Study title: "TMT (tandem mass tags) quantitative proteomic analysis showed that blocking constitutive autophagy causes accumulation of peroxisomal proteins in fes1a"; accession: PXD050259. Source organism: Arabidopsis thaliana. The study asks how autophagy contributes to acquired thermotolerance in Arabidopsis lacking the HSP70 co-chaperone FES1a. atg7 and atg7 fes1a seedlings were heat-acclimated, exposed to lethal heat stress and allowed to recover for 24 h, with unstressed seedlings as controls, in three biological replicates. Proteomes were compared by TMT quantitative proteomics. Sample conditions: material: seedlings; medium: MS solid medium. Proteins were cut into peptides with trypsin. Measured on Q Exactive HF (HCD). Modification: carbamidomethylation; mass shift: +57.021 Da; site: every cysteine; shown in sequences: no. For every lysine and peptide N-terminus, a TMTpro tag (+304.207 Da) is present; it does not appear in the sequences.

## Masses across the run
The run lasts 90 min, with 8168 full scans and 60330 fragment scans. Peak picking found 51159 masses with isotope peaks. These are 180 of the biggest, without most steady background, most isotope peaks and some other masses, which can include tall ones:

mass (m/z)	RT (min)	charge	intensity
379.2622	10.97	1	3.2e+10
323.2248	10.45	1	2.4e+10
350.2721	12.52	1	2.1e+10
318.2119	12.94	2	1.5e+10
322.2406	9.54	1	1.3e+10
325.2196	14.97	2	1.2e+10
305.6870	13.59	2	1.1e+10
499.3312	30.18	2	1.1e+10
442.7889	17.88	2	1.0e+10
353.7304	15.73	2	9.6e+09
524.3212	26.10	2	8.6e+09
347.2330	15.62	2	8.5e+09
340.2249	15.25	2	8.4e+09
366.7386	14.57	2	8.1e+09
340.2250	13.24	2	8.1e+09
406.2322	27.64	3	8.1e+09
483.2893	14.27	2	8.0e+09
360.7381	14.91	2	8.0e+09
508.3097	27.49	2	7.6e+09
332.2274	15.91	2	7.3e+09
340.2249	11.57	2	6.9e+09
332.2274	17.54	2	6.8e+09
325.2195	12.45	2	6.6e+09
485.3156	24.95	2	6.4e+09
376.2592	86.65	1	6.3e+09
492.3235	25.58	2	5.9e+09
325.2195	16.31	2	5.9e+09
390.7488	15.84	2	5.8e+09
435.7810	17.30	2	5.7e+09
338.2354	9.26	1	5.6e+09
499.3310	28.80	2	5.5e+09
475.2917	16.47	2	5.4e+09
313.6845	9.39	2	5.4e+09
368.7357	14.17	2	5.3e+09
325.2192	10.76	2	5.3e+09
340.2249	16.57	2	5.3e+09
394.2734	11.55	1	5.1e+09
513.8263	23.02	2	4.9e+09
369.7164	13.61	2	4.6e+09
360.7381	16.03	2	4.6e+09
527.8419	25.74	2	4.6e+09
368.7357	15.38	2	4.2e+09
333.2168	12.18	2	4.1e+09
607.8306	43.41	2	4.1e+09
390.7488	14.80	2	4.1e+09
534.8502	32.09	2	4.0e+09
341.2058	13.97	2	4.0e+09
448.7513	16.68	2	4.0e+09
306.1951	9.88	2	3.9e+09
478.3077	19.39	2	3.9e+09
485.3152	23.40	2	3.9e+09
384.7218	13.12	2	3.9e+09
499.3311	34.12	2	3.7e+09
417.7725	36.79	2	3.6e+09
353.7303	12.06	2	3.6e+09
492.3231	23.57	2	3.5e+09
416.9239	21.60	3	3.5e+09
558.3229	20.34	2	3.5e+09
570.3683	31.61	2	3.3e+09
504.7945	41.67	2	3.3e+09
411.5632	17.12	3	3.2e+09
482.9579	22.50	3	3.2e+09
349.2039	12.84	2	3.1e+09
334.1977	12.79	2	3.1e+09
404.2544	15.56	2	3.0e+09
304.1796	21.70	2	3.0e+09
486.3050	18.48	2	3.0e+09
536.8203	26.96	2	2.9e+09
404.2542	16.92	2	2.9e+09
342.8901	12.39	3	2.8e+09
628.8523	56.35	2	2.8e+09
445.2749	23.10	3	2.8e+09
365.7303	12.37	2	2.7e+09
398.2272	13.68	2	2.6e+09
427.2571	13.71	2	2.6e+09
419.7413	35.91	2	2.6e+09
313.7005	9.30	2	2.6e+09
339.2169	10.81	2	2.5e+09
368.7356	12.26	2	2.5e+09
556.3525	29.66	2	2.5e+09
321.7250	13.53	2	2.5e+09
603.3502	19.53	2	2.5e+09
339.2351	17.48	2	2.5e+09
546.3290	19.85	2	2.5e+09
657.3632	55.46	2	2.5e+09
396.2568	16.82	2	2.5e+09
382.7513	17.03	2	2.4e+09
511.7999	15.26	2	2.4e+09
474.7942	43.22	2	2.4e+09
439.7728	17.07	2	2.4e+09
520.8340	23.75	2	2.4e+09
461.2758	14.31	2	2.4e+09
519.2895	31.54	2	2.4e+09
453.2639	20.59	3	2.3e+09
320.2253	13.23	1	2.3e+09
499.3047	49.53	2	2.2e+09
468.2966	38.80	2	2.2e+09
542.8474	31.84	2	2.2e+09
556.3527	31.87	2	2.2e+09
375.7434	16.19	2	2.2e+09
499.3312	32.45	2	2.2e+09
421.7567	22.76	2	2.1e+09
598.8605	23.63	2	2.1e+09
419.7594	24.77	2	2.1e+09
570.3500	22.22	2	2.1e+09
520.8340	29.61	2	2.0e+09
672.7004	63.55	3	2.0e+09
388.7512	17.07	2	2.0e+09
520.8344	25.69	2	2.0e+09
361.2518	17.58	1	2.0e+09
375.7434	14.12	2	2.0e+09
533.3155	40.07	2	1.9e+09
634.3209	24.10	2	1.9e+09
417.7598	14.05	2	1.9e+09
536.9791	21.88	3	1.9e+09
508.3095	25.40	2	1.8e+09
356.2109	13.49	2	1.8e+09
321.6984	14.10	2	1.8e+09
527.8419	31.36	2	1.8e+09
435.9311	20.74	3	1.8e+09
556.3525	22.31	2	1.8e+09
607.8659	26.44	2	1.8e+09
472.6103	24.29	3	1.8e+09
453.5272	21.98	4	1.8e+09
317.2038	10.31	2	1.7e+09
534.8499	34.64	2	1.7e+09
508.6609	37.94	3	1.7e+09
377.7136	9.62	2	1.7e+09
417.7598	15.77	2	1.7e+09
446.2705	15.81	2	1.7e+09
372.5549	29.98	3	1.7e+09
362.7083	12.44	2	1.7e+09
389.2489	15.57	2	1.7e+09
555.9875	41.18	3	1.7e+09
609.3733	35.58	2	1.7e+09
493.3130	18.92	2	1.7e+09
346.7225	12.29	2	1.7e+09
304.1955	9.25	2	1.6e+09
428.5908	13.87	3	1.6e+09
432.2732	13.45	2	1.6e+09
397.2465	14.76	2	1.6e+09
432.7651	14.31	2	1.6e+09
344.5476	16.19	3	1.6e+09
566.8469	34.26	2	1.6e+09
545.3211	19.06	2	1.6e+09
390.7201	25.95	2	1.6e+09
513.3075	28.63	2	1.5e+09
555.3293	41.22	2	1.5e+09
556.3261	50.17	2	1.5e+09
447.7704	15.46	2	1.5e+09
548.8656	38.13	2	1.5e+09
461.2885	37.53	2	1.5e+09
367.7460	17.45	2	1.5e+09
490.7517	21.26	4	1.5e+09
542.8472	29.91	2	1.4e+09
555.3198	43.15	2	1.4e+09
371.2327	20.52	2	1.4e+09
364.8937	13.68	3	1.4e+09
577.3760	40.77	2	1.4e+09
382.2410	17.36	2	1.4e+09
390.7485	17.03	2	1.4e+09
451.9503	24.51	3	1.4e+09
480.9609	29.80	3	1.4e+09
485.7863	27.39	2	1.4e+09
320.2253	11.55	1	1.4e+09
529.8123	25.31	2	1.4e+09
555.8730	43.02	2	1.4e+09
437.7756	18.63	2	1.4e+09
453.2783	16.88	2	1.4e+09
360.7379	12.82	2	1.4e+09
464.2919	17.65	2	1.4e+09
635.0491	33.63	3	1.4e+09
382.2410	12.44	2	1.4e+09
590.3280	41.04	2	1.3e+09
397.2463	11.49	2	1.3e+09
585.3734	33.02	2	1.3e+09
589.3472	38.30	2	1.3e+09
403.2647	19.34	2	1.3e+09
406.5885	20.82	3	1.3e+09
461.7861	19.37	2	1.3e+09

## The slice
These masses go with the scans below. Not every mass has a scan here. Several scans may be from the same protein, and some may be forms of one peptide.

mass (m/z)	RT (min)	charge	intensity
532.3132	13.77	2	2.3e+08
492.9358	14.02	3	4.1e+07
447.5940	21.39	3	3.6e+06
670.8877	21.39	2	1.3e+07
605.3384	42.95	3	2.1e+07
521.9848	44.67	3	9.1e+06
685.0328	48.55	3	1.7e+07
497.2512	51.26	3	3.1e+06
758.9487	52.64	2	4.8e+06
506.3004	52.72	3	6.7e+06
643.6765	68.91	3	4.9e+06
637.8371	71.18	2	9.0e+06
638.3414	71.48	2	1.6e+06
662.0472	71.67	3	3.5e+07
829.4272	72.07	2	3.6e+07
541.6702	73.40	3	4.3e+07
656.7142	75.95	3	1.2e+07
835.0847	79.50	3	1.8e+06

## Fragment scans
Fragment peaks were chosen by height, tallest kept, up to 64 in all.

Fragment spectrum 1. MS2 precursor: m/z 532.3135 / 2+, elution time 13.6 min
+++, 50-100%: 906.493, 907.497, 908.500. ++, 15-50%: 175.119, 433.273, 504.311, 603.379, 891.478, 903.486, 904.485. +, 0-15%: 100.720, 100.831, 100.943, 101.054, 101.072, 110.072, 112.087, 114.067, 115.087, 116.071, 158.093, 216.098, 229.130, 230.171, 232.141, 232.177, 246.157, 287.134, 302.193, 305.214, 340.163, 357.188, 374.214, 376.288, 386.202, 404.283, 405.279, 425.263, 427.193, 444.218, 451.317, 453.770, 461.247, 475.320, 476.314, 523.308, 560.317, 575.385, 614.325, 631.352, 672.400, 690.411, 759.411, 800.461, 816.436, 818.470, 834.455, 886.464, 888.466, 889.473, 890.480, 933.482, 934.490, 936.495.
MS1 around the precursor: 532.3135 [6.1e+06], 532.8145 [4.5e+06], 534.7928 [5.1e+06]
Interpretation: QAVSQAR
Estimated probability: 99%
Ion assignments: y1 175.119, b2 504.311, b3 603.379, b1 433.273, y1-NH3 158.093, prec-H2O++ 523.308, y6 631.352, Imm-R-NH3 112.087, b4 690.411, whole tag 305.214, y2-NH3 229.130, b5 818.470, Imm-Q 101.072, y4 461.247, y5 560.317, y4-NH3 444.218, y2 246.157, b4-H2O 672.400, y3 374.214, int(SQA) 287.134, a3 575.385, a1 405.279, y3-NH3 357.188, y6-NH3 614.325, b5-H2O 800.461, a2 476.314, int(AVSQ) 386.202

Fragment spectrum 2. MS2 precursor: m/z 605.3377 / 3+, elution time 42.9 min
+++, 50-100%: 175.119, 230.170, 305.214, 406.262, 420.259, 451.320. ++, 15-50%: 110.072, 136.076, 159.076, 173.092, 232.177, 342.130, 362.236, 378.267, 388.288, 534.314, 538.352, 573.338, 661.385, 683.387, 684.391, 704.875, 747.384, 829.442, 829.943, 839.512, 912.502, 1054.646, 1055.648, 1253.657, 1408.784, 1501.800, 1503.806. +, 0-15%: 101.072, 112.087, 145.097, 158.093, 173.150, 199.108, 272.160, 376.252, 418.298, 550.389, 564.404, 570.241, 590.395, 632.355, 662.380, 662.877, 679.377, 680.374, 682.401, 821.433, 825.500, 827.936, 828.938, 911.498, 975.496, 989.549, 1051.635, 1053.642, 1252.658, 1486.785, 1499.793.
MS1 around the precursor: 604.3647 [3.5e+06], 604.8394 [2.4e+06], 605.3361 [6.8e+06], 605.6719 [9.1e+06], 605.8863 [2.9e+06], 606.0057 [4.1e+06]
Interpretation: TPEDLDTMKR
Estimated probability: 99%
Ion assignments: b1 406.262, y1 175.119, y4++ 420.259, whole tag 305.214, b4 747.384, y9++ 704.875, y6++ 534.314, int(PED) 342.130, a1 378.267, y4 839.512, b6 975.496, int(PEDLD) 570.241, y2-NH3 590.395, Imm-R-NH3 112.087, y1-NH3 158.093, b3 632.355

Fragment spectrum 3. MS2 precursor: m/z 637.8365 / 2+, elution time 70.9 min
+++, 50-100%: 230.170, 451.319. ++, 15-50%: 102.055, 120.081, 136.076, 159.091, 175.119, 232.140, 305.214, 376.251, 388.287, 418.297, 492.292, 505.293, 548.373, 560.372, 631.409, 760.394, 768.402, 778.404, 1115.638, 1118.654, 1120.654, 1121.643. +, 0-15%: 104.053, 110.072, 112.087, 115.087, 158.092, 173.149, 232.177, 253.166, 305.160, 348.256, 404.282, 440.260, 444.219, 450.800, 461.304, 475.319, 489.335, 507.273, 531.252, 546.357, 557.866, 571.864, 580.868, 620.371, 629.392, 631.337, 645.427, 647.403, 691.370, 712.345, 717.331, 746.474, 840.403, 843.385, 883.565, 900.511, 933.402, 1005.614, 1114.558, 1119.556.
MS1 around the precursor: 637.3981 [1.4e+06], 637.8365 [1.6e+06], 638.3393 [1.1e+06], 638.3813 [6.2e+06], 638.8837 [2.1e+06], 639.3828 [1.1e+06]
Interpretation: SDFEGIFR
Estimated probability: 95%
Ion assignments: whole tag 305.214, Imm-F 120.081, y1 175.119, y6 768.402, y4 492.292, Imm-E 102.055, b5 840.403, y2-NH3 305.160, y1-NH3 158.092, Imm-R-NH3 112.087, b2 507.273
Probably co-isolated: AEWSVTSEWSPDGR (3+), giving y2 232.140, y4 444.219, b2 505.293, y5 531.252, b3 691.370, y6 717.331, b4 778.404, y8 933.402

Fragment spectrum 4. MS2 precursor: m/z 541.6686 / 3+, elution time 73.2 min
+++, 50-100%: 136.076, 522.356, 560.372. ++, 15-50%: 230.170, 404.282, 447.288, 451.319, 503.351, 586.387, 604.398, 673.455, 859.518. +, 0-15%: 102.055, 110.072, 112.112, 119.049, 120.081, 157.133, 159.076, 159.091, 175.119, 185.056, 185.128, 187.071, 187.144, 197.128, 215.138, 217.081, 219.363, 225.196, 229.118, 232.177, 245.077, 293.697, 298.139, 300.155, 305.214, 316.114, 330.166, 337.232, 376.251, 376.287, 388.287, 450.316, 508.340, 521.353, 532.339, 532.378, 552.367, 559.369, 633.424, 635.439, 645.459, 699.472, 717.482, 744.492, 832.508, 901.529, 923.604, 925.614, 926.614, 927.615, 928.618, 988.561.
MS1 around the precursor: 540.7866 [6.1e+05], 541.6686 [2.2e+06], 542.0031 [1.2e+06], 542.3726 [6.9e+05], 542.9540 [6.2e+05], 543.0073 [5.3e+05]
Interpretation: AALIADEIAK
Estimated probability: 99%
Ion assignments: b3 560.372, y2 522.356, y1 451.319, b4 673.455, b2 447.288, b6 859.518, whole tag 305.214, Imm-E 102.055, b1 376.251, b7 988.561, y3 635.439, b5 744.492, int(IAD) 300.155, a3 532.378, int(ADE) 316.114, a4 645.459

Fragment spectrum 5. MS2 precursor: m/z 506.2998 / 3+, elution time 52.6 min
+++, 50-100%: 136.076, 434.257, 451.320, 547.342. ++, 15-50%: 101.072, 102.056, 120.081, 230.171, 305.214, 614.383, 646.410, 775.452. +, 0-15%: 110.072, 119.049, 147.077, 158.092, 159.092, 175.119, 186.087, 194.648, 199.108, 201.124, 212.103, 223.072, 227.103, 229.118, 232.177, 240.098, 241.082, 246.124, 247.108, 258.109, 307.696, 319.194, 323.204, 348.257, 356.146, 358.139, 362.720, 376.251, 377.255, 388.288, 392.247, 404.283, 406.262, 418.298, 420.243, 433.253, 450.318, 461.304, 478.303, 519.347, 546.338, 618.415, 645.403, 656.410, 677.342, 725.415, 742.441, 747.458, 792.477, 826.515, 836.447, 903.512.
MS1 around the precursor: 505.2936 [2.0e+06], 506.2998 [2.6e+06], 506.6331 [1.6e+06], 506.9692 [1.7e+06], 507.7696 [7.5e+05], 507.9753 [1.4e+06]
Interpretation: ELVEQYK
Estimated probability: 98%
Ion assignments: b2 547.342, y1 451.320, b1 434.257, Imm-Y 136.076, b3 646.410, y2 614.383, Imm-E 102.056, whole tag 305.214, b4 775.452, Imm-Q 101.072, a2 519.347, int(EQ-H2O) 240.098, a3 618.415, y3-NH3 725.415, a1 406.262, int(VE-CO) 201.124, y3 742.441, int(EQ) 258.109, b5 903.512, int(VE) 229.118, a4 747.458, y2++ 307.696

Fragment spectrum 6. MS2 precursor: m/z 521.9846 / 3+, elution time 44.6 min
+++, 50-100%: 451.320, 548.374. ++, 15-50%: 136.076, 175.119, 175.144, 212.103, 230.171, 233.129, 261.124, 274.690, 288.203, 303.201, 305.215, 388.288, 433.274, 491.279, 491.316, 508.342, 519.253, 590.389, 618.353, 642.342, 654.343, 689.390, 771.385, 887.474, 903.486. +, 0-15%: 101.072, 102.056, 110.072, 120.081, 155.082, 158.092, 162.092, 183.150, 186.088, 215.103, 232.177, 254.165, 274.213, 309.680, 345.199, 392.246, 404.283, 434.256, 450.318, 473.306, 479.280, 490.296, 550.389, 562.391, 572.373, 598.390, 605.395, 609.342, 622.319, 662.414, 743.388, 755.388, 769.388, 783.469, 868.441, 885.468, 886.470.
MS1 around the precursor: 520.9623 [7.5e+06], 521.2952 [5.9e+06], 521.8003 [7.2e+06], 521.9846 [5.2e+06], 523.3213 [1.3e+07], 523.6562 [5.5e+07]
Interpretation: QGQAVDIPK
Estimated probability: 99%
Ion assignments: y1 451.320, y2 548.374, b3 618.353, whole tag 305.215, b6 903.486, b4 689.390, b1 433.274, y2++ 274.690, b2 490.296, Imm-Q 101.072, b6-H2O 885.468

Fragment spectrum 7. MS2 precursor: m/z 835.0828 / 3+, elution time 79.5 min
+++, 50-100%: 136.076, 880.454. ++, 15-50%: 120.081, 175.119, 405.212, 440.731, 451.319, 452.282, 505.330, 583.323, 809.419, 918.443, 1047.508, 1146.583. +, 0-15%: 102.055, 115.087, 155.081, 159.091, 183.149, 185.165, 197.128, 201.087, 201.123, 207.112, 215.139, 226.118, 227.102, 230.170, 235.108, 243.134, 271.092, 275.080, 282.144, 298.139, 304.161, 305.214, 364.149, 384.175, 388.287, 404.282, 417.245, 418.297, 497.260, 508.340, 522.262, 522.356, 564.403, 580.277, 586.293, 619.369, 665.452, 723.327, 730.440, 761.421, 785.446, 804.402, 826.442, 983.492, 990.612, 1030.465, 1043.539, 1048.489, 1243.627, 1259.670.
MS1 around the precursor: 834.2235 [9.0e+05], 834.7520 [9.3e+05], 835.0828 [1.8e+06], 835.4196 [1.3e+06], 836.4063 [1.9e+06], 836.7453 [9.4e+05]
Interpretation: FMPEAYAELVENCNILER picked at isotope +1
Estimated probability: 98%
Ion assignments: Imm-Y 136.076, b5 880.454, b2 583.323, y1 175.119, b4 809.419, b1 452.282, Imm-F 120.081, y7 918.443, int(EA) 201.087, int(PE) 227.102, whole tag 305.214, y3 417.245, int(AY) 235.108, y6 804.402, int(PEA) 298.139, Imm-E 102.055, y2 304.161, int(AY-CO) 207.112, int(EAY) 364.149, int(EL) 243.134, int(EL-CO) 215.139, y8-NH3 1030.465, int(NC) 275.080

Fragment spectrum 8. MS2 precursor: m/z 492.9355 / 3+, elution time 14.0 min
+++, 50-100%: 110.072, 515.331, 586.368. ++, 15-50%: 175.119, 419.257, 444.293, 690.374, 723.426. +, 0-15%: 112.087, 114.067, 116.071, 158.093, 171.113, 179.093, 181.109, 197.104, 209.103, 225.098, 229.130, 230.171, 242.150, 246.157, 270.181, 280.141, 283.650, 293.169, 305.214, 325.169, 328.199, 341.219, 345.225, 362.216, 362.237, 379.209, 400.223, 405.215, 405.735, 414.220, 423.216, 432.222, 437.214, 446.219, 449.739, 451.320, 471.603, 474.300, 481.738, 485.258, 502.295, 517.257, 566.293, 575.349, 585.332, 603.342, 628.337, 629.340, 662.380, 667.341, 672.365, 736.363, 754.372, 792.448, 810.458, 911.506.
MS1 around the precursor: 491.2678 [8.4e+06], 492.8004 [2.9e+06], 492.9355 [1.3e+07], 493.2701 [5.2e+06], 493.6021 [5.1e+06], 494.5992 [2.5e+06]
Interpretation: GGM[Oxidation]TSHAAVVAR
Estimated probability: 99%
Ion assignments: Imm-H 110.072, y6 586.368, y5 515.331, y1 175.119, y7 723.426, b2 419.257, b5-CH4SO 690.374, y4 444.293, y8 810.458, y7++ 362.216, y3 345.225, b3 566.293, b3-CH4SO 502.295, b4-CH4SO 603.342, y2-NH3 229.130, b5 754.372, y1-NH3 158.093, int(AAV) 242.150, int(HA) 209.103, y9 911.506, prec-CH4SO+++ 471.603, y3-NH3 328.199, b6++ 446.219, b4 667.341, b8++ 517.257, y2 246.157, int(SH-CO) 197.104, b1 362.237, b7++ 481.738, b5-H2O 736.363, int(SH) 225.098, int(AV) 171.113, int(HA-CO) 181.109, whole tag 305.214, Imm-R-NH3 112.087, y8++ 405.735, int(AAVV) 341.219, b6-H2O++ 437.214, int(AVV) 270.181, int(HAAV) 379.209, int(HAA) 280.141, y8-H2O 792.448

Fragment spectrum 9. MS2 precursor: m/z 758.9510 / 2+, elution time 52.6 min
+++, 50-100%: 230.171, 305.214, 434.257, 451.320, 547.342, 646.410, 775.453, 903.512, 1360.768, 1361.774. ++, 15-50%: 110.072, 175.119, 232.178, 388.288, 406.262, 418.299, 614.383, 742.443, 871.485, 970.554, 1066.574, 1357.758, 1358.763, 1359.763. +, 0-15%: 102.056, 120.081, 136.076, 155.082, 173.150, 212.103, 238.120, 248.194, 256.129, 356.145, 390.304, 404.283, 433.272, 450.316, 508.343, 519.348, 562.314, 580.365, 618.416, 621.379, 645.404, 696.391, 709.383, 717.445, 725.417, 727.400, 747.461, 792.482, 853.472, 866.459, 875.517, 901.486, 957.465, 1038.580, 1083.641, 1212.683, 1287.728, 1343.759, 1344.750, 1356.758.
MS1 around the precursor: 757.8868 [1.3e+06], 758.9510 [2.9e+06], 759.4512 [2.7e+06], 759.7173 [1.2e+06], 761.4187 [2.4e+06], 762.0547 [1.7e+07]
Same neutral mass as scan 5, at another charge and at about the same time. The peaks in common include that scan's b1, b2, b3, b4, b5, y1, y2 and y3.
Interpretation: ELVEQYK
Estimated probability: 99%
Ion assignments: b1 434.257, y1 451.320, b2 547.342, b3 646.410, b4 775.453, whole tag 305.214, b5 903.512, y2 614.383, y4 871.485, y3 742.443, a1 406.262, y5 970.554, b6 1066.574, a2 519.348, y6 1083.641, Imm-Y 136.076, a3 618.416, y3-NH3 725.417, a5 875.517, y4-H2O 853.472, a6 1038.580, a4 747.461, Imm-E 102.056

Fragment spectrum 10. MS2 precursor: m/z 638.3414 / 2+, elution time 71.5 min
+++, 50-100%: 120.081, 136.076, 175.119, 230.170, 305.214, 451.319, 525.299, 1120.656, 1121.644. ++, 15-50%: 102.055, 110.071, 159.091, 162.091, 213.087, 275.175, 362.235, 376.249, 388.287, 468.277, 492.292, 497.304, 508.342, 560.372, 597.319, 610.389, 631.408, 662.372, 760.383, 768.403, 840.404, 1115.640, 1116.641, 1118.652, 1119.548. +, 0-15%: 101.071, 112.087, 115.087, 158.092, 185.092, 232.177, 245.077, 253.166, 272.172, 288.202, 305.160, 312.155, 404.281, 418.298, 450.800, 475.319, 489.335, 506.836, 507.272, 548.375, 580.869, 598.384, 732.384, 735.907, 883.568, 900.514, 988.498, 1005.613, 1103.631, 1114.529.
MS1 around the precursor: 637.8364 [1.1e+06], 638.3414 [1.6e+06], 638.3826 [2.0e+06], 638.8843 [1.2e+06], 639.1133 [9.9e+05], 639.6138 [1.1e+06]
Interpretation: SDFEGIFR picked at isotope +1
Estimated probability: 60%
Other candidates: something else, probability 40%
Ion assignments: Imm-F 120.081, whole tag 305.214, y1 175.119, y6 768.403, Imm-E 102.055, y4 492.292, b5 840.404, y2-NH3 305.160, b2 507.272, y1-NH3 158.092, Imm-R-NH3 112.087

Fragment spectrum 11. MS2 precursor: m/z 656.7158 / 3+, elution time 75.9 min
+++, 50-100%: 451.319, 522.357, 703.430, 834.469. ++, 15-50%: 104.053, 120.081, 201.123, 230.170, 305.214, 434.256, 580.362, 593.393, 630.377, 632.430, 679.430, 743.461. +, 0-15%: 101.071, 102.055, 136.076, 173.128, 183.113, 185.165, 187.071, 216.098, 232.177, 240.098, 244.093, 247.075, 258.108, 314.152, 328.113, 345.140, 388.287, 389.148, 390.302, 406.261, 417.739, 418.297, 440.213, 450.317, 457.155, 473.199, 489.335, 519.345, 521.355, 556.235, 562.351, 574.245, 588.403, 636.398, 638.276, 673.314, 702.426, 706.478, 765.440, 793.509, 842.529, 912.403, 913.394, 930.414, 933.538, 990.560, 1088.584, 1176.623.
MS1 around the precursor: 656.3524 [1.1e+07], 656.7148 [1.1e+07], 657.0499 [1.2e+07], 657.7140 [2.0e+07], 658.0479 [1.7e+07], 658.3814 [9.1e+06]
Interpretation: IAVDMVGEGLVEK
Estimated probability: 99%
Ion assignments: y1 451.319, b4 703.430, b5 834.469, Imm-M 104.053, y2 580.362, y3 679.430, whole tag 305.214, b1 418.297, int(GE) 187.071, int(GEG) 244.093, b2 489.335, Imm-E 102.055, b3 588.403, b6 933.538, y2-H2O 562.351, b7 990.560, b9 1176.623, int(DM) 247.075, a1 390.302

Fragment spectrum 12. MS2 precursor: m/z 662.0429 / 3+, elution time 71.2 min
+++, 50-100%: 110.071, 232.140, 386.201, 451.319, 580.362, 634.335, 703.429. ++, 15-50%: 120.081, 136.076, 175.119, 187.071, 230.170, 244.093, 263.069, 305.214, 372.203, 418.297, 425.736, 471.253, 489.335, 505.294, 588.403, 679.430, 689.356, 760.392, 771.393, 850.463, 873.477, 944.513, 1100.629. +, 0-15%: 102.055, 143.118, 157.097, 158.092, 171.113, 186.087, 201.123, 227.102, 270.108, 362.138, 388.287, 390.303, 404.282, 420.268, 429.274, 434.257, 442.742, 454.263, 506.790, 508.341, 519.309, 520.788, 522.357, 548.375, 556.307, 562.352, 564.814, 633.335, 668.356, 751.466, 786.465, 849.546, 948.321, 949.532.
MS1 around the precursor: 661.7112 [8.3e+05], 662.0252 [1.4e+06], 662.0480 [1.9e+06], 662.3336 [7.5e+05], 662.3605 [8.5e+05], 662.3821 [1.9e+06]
Against scan 11, the neutral mass is about 15.98 Da heavier. The peaks in common include scan 11's b1, b2, b3, b4, y1, y2 and y3. Shifted by that mass: scan 11's b5 to 850.463, b6 to 949.532.
Interpretation: IAVDM[Oxidation]VGEGLVEK
Estimated probability: 90%
Ion assignments: y1 451.319, y2 580.362, b4 703.429, b5 850.463, b2 489.335, y3 679.430, b3 588.403, b1 418.297, int(GEG) 244.093, whole tag 305.214, y2-H2O 562.352, int(VDM[Oxidation]) 362.138, b6 949.532, b5-CH4SO 786.465, Imm-E 102.055, a1 390.303
Probably co-isolated: VDDHIGVAIAGLTADGR (3+), giving y1 175.119, y2 232.140, b2 519.309, b3 634.335, y7 689.356, y8 760.392, b4 771.393, y9 873.477, y10 944.513

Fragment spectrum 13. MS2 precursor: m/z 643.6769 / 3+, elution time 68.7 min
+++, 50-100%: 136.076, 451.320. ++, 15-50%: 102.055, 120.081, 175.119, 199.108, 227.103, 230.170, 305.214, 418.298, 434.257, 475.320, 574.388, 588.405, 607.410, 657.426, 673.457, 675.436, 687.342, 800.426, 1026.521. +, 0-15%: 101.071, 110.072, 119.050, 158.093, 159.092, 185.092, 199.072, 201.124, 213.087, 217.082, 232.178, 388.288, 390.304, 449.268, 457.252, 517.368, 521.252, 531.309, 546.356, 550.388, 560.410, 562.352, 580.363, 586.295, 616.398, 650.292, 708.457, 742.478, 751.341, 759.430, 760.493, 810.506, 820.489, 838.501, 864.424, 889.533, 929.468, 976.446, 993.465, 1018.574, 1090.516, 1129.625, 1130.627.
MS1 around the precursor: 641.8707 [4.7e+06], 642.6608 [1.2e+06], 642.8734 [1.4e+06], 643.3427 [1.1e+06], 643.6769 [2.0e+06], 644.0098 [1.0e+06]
Interpretation: LGISYPELTEM[Oxidation]QAR picked at isotope +1
Estimated probability: 99%
Ion assignments: Imm-Y 136.076, b4 675.436, b2 475.320, b1 418.298, b4-H2O 657.426, y9-CH4SO 1026.521, b3 588.405, y7-CH4SO 800.426, y6-CH4SO 687.342, y1 175.119, whole tag 305.214, Imm-E 102.055, y8-CH4SO 929.468, y4-CH4SO 457.252, y6 751.341, b5 838.501, a3 560.410, a1 390.304, y7 864.424, y5-CH4SO 586.295, a5 810.506, Imm-Q 101.071, b5-H2O 820.489, y9 1090.516, y1-NH3 158.093, y4 521.252, y8-NH3 976.446, y8 993.465, y5 650.292

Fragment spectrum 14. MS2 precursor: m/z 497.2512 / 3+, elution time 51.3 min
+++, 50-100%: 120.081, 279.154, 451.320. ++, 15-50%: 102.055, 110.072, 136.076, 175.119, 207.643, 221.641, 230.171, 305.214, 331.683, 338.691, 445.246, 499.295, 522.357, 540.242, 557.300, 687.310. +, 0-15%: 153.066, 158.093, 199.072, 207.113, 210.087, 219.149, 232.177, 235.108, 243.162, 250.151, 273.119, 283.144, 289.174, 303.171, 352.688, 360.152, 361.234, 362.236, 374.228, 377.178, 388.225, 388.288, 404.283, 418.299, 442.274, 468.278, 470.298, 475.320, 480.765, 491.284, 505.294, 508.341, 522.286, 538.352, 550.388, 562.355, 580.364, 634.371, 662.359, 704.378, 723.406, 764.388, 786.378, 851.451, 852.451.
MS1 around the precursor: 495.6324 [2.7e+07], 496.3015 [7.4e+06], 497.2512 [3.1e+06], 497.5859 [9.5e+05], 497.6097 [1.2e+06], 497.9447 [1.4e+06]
Interpretation: HDFVFYSDR
Estimated probability: 99%
Ion assignments: Imm-F 120.081, b2++ 279.154, Imm-Y 136.076, b1++ 221.641, Imm-H 110.072, y1 175.119, y5 687.310, b2 557.300, whole tag 305.214, y4 540.242, b1 442.274, y6 786.378, y1-NH3 158.093, b3++ 352.688, y3 377.178, y3-NH3 360.152, y2-NH3 273.119

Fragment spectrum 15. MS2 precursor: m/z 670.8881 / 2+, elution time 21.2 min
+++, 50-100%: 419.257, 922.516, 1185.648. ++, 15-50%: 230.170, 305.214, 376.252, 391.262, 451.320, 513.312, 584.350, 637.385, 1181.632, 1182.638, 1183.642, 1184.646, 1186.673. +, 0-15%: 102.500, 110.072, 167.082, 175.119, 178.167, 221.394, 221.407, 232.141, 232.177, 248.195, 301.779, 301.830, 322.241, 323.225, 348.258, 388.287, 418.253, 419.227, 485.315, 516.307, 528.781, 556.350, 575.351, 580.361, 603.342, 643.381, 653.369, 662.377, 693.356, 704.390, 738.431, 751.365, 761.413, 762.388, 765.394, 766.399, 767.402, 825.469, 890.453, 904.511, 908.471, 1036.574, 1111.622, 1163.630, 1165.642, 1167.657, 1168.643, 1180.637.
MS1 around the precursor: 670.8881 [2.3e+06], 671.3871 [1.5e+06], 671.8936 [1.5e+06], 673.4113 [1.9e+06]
Interpretation: NPSTGEK
Estimated probability: 99%
Ion assignments: b1 419.257, y6 922.516, y1 451.320, y3 637.385, whole tag 305.214, a1 391.262, y4 738.431, b6 890.453, y5 825.469, b4 704.390, b3 603.342, y2 580.361, prec-NH3++ 662.377, y6-H2O 904.511, b5 761.413, b2 516.307, a3 575.351

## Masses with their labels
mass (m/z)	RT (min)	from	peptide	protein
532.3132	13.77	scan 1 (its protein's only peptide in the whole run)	QAVSQAR	HEMB1 (or a close relative) (rests on one peptide)
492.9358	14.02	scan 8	GGM[Oxidation]TSHAAVVAR	PPDK
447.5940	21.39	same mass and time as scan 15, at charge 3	NPSTGEK	PPDK
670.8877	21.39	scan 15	NPSTGEK	PPDK
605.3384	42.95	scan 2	TPEDLDTMKR	PPDK
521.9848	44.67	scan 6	QGQAVDIPK	UKL4
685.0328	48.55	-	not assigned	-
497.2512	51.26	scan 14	HDFVFYSDR	UKL4 (or a close relative)
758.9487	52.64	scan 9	ELVEQYK	PPDK
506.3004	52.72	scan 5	ELVEQYK	PPDK
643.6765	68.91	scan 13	LGISYPELTEM[Oxidation]QAR picked at isotope +1	PPDK
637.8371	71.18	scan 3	SDFEGIFR	PPDK
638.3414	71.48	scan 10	SDFEGIFR picked at isotope +1 (uncertain)	PPDK, if the peptide is right
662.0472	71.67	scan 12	IAVDM[Oxidation]VGEGLVEK	PPDK
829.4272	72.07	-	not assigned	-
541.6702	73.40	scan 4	AALIADEIAK	PPDK
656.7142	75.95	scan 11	IAVDMVGEGLVEK	PPDK
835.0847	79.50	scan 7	FMPEAYAELVENCNILER picked at isotope +1	PPDK

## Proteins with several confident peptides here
- Scans 2, 3, 4, 5, 7, 8, 9, 11, 12, 13 and 15: 9 peptides of Pyruvate, phosphate dikinase 1, chloroplastic (PPDK, O23404). These scans cover residues 269-275, 350-356, 377-404, 439-451, 540-551, 690-697, 761-774 and 840-849 of its 963 residues. Scan 10 may belong here too.
- Scans 6 and 14: 2 peptides of Uridine kinase-like protein 4 (UKL4, O65583). These scans cover residues 123-131 and 284-292 of its 469 residues. 1 of the peptides could also come from a close relative.